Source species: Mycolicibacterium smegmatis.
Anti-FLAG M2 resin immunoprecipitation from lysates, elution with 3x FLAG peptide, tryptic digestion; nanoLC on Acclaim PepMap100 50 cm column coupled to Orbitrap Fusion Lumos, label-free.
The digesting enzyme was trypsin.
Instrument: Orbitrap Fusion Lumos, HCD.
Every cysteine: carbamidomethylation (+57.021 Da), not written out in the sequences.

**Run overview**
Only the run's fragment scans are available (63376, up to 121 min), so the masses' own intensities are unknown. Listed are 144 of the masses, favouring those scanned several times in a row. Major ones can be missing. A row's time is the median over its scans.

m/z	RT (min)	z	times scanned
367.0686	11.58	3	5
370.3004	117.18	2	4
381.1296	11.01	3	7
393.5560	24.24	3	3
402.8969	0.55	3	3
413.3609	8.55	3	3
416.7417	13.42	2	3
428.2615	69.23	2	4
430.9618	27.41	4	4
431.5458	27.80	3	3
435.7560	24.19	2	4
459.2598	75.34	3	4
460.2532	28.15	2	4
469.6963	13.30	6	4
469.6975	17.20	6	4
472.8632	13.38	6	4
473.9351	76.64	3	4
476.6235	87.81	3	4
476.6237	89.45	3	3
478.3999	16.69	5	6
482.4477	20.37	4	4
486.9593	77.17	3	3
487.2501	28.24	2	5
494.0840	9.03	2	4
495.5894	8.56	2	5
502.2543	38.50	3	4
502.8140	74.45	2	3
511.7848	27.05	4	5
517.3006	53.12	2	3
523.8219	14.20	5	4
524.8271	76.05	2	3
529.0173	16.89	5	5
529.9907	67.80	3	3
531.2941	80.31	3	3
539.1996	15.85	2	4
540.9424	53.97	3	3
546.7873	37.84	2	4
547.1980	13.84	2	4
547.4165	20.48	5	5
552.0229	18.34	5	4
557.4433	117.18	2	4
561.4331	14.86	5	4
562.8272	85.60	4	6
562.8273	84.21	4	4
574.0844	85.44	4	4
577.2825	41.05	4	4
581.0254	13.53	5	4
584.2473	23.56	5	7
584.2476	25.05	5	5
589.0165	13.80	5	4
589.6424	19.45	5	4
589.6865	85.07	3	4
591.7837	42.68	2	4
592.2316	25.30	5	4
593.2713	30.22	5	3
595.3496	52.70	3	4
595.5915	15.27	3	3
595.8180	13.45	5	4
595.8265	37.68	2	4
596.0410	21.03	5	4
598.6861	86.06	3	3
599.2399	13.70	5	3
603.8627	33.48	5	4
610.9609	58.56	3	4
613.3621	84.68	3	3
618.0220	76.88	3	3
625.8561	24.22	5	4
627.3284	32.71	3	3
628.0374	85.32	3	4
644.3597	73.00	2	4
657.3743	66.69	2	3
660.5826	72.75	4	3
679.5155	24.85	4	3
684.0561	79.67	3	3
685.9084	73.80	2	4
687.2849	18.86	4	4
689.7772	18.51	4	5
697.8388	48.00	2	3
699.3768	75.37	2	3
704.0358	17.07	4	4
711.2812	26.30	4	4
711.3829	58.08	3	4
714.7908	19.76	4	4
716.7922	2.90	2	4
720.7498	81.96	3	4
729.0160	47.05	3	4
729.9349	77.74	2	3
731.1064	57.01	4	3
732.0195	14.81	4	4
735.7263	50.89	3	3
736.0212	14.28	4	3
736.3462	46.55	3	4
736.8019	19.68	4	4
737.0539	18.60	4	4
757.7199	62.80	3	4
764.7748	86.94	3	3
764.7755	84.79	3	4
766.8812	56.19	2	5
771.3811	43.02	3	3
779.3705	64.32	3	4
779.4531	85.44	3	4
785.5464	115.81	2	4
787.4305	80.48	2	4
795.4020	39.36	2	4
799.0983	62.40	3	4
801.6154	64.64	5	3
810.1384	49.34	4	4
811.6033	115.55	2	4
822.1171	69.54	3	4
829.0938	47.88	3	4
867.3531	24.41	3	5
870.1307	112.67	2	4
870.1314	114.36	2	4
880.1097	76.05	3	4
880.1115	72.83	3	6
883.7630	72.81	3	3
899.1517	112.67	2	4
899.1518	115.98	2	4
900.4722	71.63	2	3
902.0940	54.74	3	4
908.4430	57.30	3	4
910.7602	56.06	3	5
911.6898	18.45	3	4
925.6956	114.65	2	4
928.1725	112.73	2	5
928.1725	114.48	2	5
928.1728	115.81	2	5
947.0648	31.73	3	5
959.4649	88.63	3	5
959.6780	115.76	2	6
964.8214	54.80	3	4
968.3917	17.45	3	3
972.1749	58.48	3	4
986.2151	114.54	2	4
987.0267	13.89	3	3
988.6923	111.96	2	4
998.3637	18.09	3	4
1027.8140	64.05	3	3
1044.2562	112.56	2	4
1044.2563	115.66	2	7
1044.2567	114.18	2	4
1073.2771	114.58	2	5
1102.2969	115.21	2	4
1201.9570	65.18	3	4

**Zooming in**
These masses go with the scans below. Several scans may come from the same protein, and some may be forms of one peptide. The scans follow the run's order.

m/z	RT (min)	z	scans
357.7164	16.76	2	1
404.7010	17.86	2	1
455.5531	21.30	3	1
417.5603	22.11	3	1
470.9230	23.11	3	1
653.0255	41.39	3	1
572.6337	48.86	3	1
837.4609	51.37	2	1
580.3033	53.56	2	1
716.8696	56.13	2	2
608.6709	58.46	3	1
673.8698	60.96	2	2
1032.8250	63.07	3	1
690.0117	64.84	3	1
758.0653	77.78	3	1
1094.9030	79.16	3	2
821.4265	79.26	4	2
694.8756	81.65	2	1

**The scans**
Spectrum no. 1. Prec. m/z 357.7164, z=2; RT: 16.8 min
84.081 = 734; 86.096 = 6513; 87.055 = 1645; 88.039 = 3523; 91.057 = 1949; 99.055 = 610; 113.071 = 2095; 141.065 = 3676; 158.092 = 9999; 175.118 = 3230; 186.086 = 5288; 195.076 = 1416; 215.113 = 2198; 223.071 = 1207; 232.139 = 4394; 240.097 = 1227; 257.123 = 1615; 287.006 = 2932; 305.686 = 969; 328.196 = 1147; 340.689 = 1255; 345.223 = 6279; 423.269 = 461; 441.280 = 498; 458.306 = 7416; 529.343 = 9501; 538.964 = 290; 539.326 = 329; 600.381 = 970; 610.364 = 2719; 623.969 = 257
Ranking:
1. NAALIGR (98%)
Source protein: Hydrogenase-2, large subunit (hybC, A0QUM7)
Marked peaks: y1 +R (175.118), y2 +G (232.139), y3 +I (345.223), y4 +L (458.306), y5 +A (529.343), y6 +A (600.381), b2 +NA (186.086), b3 +A (257.123), y2-NH3 (215.113), y3-NH3 (328.196), y4-NH3 (441.280), b3-NH3 (240.097), a1 (87.055), a2 (158.092), imm. L/I (86.096)

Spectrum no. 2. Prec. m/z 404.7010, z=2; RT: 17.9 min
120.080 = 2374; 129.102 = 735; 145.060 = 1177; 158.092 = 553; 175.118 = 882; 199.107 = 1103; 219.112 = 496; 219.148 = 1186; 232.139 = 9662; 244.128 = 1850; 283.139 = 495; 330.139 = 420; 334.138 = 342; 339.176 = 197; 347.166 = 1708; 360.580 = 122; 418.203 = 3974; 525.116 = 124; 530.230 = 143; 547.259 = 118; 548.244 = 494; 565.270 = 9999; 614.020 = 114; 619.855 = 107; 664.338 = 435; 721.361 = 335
Ranking:
1. SGVFADGR (99%)
Source protein: Hydrogenase-2, large subunit (hybC, A0QUM7)
Marked peaks: y1 +R (175.118), y2 +G (232.139), y3 +D (347.166), y4 +A (418.203), y5 +F (565.270), y5^2+ (283.139), y6 +V (664.338), y7 +G (721.361), b2 +SG (145.060), b3 +V (244.128), y1-NH3 (158.092), y3-NH3 (330.139), y5-H2O (547.259), y5-NH3 (548.244), int. FA (219.112), int. FAD (334.138), imm. F (120.080)

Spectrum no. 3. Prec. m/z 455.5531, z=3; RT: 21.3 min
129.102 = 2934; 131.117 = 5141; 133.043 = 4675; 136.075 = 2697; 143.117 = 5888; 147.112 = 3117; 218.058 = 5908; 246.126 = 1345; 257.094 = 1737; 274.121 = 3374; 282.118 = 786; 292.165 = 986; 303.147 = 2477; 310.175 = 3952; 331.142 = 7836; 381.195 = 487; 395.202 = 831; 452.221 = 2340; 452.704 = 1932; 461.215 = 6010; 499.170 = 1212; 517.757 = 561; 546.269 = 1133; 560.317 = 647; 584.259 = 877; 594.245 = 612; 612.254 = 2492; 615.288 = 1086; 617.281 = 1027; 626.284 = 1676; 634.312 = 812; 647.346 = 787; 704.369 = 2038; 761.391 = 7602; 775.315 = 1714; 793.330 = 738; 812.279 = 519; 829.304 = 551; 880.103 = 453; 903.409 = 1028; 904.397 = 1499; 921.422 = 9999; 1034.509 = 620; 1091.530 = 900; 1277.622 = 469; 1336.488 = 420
Ranking:
1. ICGICGGSHLYK (99%)
Source protein: Hydrogenase-2, large subunit (hybC, A0QUM7)
Marked peaks: y1 +K (147.112), y2 +Y (310.175), y4 +HL (560.317), y5 +S (647.346), y6 +G (704.369), y7 +G (761.391), y7^2+ (381.195), y8 +C (921.422), y8^2+ (461.215), y9 +I (1034.509), y9^2+ (517.757), y10 +G (1091.530), y10^2+ (546.269), y11^2+ +C (626.284), b2 +IC (274.121), b3 +G (331.142), y1-H2O (129.102), y2-H2O (292.165), y8-H2O (903.409), y8-NH3 (904.397), y8-NH3^2+ (452.704), y11-H2O^2+ (617.281), a2 (246.126), a3 (303.147), int. CG (218.058), int. GSH (282.118), int. GSHL (395.202), imm. C(cam) (133.043), imm. Y (136.075)

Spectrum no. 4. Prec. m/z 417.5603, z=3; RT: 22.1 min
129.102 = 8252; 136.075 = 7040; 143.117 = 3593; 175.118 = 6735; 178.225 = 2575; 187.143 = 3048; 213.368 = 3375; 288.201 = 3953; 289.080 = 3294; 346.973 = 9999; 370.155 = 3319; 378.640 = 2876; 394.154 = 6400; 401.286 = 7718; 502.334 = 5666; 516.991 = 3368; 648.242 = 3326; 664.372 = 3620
Ranking:
1. THMPPNATLIR (99%)
Source protein: Hydrogenase-2, large subunit (hybC, A0QUM7)
Marked peaks: y1 +R (175.118), y2 +I (288.201), y3 +L (401.286), y4 +T (502.334), b3 +THM (370.155)

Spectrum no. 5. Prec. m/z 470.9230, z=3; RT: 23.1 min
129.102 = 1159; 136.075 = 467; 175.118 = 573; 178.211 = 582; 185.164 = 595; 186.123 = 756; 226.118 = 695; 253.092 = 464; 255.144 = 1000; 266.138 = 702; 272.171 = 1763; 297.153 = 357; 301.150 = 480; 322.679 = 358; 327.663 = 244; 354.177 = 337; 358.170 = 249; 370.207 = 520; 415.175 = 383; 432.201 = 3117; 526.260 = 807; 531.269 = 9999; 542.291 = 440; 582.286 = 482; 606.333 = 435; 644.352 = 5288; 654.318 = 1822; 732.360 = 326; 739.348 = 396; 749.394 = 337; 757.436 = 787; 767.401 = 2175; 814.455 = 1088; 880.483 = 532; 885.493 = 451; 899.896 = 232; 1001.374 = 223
Ranking:
1. GKDPQAGLIVCPR (99%)
Source protein: Hydrogenase-2, large subunit (hybC, A0QUM7)
Marked peaks: y1 +R (175.118), y2 +P (272.171), y3 +C (432.201), y4 +V (531.269), y4^2+ (266.138), y5 +I (644.352), y5^2+ (322.679), y6 +L (757.436), y7 +G (814.455), y8 +A (885.493), b2 +GK (186.123), b3 +D (301.150), b5 +PQ (526.260), b7 +AG (654.318), b7^2+ (327.663), b8 +L (767.401), b9 +I (880.483), y2-NH3 (255.144), y3-NH3 (415.175), b8-H2O (749.394), int. PQ (226.118), int. PQA (297.153), int. PQAG (354.177), int. QAGL (370.207)

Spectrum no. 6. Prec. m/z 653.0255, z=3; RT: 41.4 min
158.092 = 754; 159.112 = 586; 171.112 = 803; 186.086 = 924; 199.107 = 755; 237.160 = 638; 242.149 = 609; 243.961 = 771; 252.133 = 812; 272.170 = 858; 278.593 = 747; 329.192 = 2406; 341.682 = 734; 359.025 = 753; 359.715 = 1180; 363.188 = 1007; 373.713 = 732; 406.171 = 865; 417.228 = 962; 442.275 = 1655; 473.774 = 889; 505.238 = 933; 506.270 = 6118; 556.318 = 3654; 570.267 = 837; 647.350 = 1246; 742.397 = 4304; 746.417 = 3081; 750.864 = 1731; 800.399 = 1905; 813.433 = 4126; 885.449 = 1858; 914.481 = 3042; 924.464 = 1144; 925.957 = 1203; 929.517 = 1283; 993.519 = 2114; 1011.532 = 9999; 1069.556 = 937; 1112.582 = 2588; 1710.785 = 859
Ranking:
1. IKNYQVVTPTAWNIGPR (99%)
Source protein: Hydrogenase-2, large subunit (hybC, A0QUM7)
Marked peaks: y2 +PR (272.170), y3 +G (329.192), y4 +I (442.275), y5 +N (556.318), y6 +W (742.397), y7 +A (813.433), y8 +T (914.481), y9 +P (1011.532), y9^2+ (506.270), y10 +T (1112.582), b5 (647.350), b6 +V (746.417), b6^2+ (373.713), b8^2+ +VT (473.774), y1-NH3 (158.092), y6-NH3^2+ (363.188), y9-H2O (993.519), int. IG (171.112), int. TP (199.107), int. NYQ (406.171), int. NYQV (505.238), int. PTAWN (570.267)

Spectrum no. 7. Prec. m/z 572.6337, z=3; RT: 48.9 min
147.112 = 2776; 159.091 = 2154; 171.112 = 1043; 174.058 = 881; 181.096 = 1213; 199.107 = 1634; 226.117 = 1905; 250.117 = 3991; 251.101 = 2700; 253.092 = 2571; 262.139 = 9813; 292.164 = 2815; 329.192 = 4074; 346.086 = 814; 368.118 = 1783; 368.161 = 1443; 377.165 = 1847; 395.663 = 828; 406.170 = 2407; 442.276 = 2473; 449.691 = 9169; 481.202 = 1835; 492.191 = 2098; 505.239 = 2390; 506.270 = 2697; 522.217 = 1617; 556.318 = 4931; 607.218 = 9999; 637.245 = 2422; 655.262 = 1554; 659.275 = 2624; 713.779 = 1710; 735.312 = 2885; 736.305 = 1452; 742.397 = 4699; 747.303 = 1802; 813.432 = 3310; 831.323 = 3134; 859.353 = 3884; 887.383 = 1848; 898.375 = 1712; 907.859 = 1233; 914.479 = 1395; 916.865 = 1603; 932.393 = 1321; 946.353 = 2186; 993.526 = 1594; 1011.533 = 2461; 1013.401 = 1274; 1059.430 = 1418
Relative to scan 6, the neutral mass is about 241.18 Da lighter. Shared peaks include scan 6's y3, y4, y5, y6, y7, y8, y9 and y9^2+. Moved by the same mass: that scan's b5 to 406.170 (b3 here), b6 to 505.239 (b4 here).
Ranking:
1. NYQVVTPTAWNIGPR (99%)
Source protein: Hydrogenase-2, large subunit (hybC, A0QUM7)
Marked peaks: y3 +GPR (329.192), y4 +I (442.276), y5 +N (556.318), y6 +W (742.397), y7 +A (813.432), y8 +T (914.479), y9 +P (1011.533), y9^2+ (506.270), b3 +NYQ (406.170), b4 +V (505.239), y9-H2O (993.526), a2 (250.117), imm. W (159.091)

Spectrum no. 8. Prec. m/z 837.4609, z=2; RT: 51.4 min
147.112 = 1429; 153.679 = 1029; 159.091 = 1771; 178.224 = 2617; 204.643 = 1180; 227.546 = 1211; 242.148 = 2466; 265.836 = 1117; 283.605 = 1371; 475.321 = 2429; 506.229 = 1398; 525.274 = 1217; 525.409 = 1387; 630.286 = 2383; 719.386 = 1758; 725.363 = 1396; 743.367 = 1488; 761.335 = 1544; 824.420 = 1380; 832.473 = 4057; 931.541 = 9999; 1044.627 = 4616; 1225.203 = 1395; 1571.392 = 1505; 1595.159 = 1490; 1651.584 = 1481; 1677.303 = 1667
Ranking:
1. GALSDWIVIEDSKIK (99%)
Source protein: Hydrogenase-2, large subunit (hybC, A0QUM7)
Marked peaks: y1 +K (147.112), y4 +SKI (475.321), y6 +ED (719.386), y7 +I (832.473), y8 +V (931.541), y9 +I (1044.627), b3 +GAL (242.148), b6 +SDW (630.286), b7 +I (743.367), b7-H2O (725.363), b8-H2O (824.420), imm. W (159.091)

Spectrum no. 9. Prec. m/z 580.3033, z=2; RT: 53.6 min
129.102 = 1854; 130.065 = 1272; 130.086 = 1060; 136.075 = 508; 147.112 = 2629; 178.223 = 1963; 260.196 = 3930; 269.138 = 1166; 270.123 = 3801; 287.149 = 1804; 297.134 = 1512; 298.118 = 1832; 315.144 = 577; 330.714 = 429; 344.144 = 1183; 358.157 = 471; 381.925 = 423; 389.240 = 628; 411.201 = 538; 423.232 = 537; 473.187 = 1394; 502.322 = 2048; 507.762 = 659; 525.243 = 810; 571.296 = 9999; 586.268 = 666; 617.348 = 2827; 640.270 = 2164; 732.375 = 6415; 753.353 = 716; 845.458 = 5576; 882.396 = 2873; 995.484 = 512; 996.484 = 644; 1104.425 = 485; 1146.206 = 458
Ranking:
1. QWLDDLELK (99%)
Source protein: Hydrogenase-2, large subunit (hybC, A0QUM7)
Marked peaks: y1 +K (147.112), y2 +L (260.196), y3 +E (389.240), y4 +L (502.322), y5 +D (617.348), y6 +D (732.375), y7 +L (845.458), y7^2+ (423.232), b2 +QW (315.144), y1-H2O (129.102), y1-NH3 (130.086), y8-NH3^2+ (507.762), b2-H2O (297.134), b2-NH3 (298.118), b3-NH3 (411.201), b4-H2O (525.243), b5-H2O (640.270), b6-H2O (753.353), b7-H2O (882.396), b8-H2O (995.484), a2 (287.149), precursor-H2O^2+ (571.296), int. LDD (344.144), int. DLE (358.157), int. DDLE (473.187)

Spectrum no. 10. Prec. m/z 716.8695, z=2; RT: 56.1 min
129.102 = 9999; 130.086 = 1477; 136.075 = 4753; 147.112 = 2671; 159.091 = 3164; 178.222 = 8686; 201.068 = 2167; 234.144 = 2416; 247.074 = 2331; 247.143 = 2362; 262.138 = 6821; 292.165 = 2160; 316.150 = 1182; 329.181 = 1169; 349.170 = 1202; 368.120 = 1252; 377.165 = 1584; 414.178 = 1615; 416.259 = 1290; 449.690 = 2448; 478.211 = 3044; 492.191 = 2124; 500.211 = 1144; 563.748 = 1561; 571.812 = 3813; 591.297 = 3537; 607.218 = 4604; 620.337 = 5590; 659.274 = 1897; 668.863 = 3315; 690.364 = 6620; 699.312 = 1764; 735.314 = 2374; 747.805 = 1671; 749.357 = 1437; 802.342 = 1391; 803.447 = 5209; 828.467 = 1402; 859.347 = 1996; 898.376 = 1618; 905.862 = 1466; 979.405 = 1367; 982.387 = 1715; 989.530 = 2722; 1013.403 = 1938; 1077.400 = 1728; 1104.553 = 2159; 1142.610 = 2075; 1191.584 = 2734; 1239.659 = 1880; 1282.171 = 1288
Against scan 8, this peptide measures about 241.18 Da lighter. Shared peaks include that scan's y1. Shifted by that mass: scan 8's y4 to 234.144 (y2 here), y6 to 478.211 (y4 here), y7 to 591.297 (y5 here), y8 to 690.364 (y6 here), y9 to 803.447 (y7 here).
Ranking:
1. GALSDWIVIEDSK (99%)
Source protein: Hydrogenase-2, large subunit (hybC, A0QUM7)
Marked peaks: y1 +K (147.112), y2 +S (234.144), y3 +D (349.170), y4 +E (478.211), y5 +I (591.297), y6 +V (690.364), y7 +I (803.447), y8 +W (989.530), y9 +D (1104.553), y10 +S (1191.584), b4 (329.181), y1-H2O (129.102), y1-NH3 (130.086), int. LSD (316.150), imm. W (159.091)

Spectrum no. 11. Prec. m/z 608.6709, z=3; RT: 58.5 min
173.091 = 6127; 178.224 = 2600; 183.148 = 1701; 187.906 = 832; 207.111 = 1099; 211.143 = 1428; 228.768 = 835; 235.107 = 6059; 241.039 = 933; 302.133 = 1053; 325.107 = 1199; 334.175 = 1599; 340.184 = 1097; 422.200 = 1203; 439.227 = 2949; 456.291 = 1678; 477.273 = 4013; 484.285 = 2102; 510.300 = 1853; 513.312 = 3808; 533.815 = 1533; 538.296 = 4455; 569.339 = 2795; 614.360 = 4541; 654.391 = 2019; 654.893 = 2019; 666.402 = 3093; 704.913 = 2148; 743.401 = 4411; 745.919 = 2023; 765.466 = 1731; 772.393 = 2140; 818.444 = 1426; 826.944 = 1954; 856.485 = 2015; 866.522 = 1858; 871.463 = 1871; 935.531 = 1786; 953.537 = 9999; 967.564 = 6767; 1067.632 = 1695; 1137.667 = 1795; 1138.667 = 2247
Ranking:
1. YAVPGLGNVPLETGPLAR (99%)
Source protein: Hydrogenase-2, large subunit (hybC, A0QUM7)
Marked peaks: y4 (456.291), y5 +G (513.312), y6 +T (614.360), y7 +E (743.401), y8 +L (856.485), y9 +P (953.537), y9^2+ (477.273), y15^2+ (745.919), b2 +YA (235.107), b3 +V (334.175), b8 (772.393), b9 +V (871.463), y9-H2O (935.531), a2 (207.111), int. PL-CO (183.148), int. PL (211.143), int. PLE (340.184), int. PGLGN (439.227), int. PGLGNV (538.296)
Further peaks fit a co-eluting peptide: TAEDTGLAVTTVAHLLGR (3+), giving b2 (173.091), b3 (302.133), y6 (666.402), y7 (765.466), y8 (866.522), y9 (967.564), y11 (1137.667)

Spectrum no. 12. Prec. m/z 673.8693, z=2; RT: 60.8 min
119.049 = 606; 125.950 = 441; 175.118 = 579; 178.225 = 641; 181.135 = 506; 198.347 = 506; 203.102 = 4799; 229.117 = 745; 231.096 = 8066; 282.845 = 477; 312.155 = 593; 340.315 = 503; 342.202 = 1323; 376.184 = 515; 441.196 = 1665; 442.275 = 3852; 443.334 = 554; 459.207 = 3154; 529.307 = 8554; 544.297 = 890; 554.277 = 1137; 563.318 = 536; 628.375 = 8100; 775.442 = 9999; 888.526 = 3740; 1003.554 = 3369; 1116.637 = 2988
Ranking:
1. TELDLFVSPLGR (99%)
Source protein: Hydrogenase-2, large subunit (hybC, A0QUM7)
Marked peaks: y1 +R (175.118), y4 +PLG (442.275), y5 +S (529.307), y6 +V (628.375), y7 +F (775.442), y8 +L (888.526), y9 +D (1003.554), y10 +L (1116.637), b2 +TE (231.096), b4 +LD (459.207), b4-H2O (441.196), b5-H2O (554.277), a2 (203.102), int. LD (229.117), int. LDL (342.202), int. DLF (376.184)

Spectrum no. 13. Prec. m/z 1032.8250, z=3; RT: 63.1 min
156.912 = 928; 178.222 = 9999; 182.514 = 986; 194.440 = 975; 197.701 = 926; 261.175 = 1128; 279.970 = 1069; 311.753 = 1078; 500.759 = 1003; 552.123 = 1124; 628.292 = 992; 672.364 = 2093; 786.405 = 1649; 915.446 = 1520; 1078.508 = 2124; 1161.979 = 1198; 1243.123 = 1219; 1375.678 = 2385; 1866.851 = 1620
Ranking:
1. YGQGVGNYLATGTYFEPSLYENPTIEGR (60%)
2. something else (40%)
Source protein: Hydrogenase-2, large subunit (hybC, A0QUM7), if the peptide is right
Marked peaks: y6 (672.364), y7 +N (786.405), y8 +E (915.446), y9 +Y (1078.508), y12 +PSL (1375.678)

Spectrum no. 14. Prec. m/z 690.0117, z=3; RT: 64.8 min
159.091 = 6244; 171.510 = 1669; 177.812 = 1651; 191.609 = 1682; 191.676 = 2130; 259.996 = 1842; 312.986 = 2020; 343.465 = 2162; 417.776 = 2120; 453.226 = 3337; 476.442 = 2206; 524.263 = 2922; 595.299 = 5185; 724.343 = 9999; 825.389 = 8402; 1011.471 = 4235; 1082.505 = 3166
Ranking:
1. VTINDGVVTSAWTEAAMFR (90%)
Source protein: Hydrogenase-2, large subunit (hybC, A0QUM7)
Marked peaks: y3 +MFR (453.226), y4 +A (524.263), y5 +A (595.299), y6 +E (724.343), y7 +T (825.389), y8 +W (1011.471), y9 +A (1082.505), imm. W (159.091)

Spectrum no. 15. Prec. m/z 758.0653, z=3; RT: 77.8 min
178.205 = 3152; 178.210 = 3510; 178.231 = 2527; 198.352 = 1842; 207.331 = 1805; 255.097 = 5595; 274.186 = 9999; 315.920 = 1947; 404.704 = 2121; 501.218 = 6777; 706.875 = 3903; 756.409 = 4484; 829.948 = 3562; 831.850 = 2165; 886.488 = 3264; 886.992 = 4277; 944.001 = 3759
Ranking:
1. (ac)-TELDLFVSPLGRVEGDLDVR (90%)
Source protein: Hydrogenase-2, large subunit (hybC, A0QUM7)
Marked peaks: y2 +VR (274.186), y13^2+ (706.875), y14^2+ +V (756.409), y15^2+ +F (829.948), y16^2+ +L (886.488), y17^2+ +D (944.001), b4 (501.218), b2-H2O (255.097), y16^2+ M+1 (886.992)

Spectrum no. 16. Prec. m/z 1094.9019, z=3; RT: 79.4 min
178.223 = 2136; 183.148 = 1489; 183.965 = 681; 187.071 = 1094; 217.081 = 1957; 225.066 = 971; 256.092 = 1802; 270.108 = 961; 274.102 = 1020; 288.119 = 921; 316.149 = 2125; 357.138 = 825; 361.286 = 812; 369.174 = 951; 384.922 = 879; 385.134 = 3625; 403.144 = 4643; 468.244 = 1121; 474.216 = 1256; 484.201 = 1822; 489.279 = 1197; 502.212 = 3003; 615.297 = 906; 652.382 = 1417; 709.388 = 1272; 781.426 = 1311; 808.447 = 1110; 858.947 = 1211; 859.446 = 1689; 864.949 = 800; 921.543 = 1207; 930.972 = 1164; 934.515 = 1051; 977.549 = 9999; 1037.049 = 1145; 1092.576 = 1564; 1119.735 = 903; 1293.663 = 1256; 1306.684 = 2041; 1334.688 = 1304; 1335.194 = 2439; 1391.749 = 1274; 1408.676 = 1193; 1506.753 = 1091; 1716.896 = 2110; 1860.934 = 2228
Ranking:
1. DASEVLGPIEQALVGSPIVDAEDPVELGHVAR (90%)
Source protein: Hydrogenase-2, large subunit (hybC, A0QUM7)
Marked peaks: y6 (652.382), y7 +E (781.426), y9 +PV (977.549), y9^2+ (489.279), y10 +D (1092.576), y14 (1506.753), y16 +PI (1716.896), y16^2+ (858.947), y18 +GS (1860.934), y18^2+ (930.972), y20^2+ +LV (1037.049), y26^2+ (1334.688), b2 +DA (187.071), b3 +S (274.102), b4 +E (403.144), b5 +V (502.212), b6 +L (615.297), b3-H2O (256.092), b4-H2O (385.134), b5-H2O (484.201), a5 (474.216), int. SE (217.081), int. ASE-H2O (270.108), int. ASE (288.119), int. SEV (316.149), int. PIEQ (468.244), y16^2+ M+1 (859.446), y26^2+ M+1 (1335.194)

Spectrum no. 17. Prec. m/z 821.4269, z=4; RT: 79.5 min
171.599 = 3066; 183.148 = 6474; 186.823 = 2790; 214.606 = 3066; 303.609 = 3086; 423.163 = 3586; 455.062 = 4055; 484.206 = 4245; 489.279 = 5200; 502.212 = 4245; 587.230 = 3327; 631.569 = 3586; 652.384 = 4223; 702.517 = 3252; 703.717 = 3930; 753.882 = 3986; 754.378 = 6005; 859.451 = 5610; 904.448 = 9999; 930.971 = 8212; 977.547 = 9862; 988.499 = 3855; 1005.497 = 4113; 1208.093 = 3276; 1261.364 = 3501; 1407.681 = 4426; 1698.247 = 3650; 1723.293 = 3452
The same neutral mass as scan 16, at another charge and at about the same time. Recurring here: scan 16's b5, y6, y9, y9^2+ and y18^2+.
Ranking:
1. DASEVLGPIEQALVGSPIVDAEDPVELGHVAR (60%)
2. something else (40%)
Source protein: Hydrogenase-2, large subunit (hybC, A0QUM7), if the peptide is right
Marked peaks: y6 (652.384), y9 +PVE (977.547), y9^2+ (489.279), y13 (1407.681), y14^2+ +V (753.882), y18^2+ (930.971), b5 (502.212), b5-H2O (484.206), y14^2+ M+1 (754.378)

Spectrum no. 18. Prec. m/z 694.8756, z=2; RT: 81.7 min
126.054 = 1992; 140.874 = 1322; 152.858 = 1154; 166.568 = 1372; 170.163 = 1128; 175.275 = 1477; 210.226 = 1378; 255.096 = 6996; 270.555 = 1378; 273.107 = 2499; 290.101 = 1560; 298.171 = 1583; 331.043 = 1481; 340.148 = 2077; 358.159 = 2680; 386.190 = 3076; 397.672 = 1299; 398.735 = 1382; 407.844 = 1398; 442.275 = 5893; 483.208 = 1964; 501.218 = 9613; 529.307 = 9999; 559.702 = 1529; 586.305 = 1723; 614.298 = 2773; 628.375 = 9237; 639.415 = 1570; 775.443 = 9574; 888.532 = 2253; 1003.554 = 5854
Against scan 12, the neutral mass is about 42.01 Da heavier. Recurring here: scan 12's y4, y5, y6, y7, y8 and y9. Shifted by that mass: that scan's b2 to 273.107, b4 to 501.218.
Ranking:
1. (ac)-TELDLFVSPLGR (99%)
Source protein: Hydrogenase-2, large subunit (hybC, A0QUM7)
Marked peaks: y4 (442.275), y5 +S (529.307), y6 +V (628.375), y7 +F (775.443), y8 +L (888.532), y9 +D (1003.554), b2 +(ac)-TE (273.107), b3 +L (386.190), b4 +D (501.218), b5 +L (614.298), b2-H2O (255.096), b4-H2O (483.208), a5 (586.305), int. ELD-H2O (340.148), int. ELD (358.159)

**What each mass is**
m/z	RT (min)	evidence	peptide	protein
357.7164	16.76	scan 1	NAALIGR	hybC
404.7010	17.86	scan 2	SGVFADGR	hybC
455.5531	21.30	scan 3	ICGICGGSHLYK	hybC
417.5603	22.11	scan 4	THMPPNATLIR	hybC
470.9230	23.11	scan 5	GKDPQAGLIVCPR	hybC
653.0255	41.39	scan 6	IKNYQVVTPTAWNIGPR	hybC
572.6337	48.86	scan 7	NYQVVTPTAWNIGPR	hybC
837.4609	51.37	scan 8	GALSDWIVIEDSKIK	hybC
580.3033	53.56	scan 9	QWLDDLELK	hybC
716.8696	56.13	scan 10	GALSDWIVIEDSK	hybC
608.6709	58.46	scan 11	YAVPGLGNVPLETGPLAR	hybC
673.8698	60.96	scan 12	TELDLFVSPLGR	hybC
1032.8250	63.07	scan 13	YGQGVGNYLATGTYFEPSLYENPTIEGR (uncertain)	hybC, if the peptide is right
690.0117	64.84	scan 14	VTINDGVVTSAWTEAAMFR	hybC
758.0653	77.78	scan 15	(ac)-TELDLFVSPLGRVEGDLDVR	hybC
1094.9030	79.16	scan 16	DASEVLGPIEQALVGSPIVDAEDPVELGHVAR	hybC
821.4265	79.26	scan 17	DASEVLGPIEQALVGSPIVDAEDPVELGHVAR (uncertain)	hybC, if the peptide is right
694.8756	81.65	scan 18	(ac)-TELDLFVSPLGR	hybC

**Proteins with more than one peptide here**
- Scans 1, 2, 3, 4, 5, 6, 7, 8, 9, 10, 11, 12, 14, 15, 16 and 18: 15 peptides of Hydrogenase-2, large subunit (hybC, A0QUM7). These scans cover residues 2-40, 48-72, 83-93, 278-292, 345-362, 412-420 and 444-505 of its 535 residues. Scans 13 and 17 may belong here too.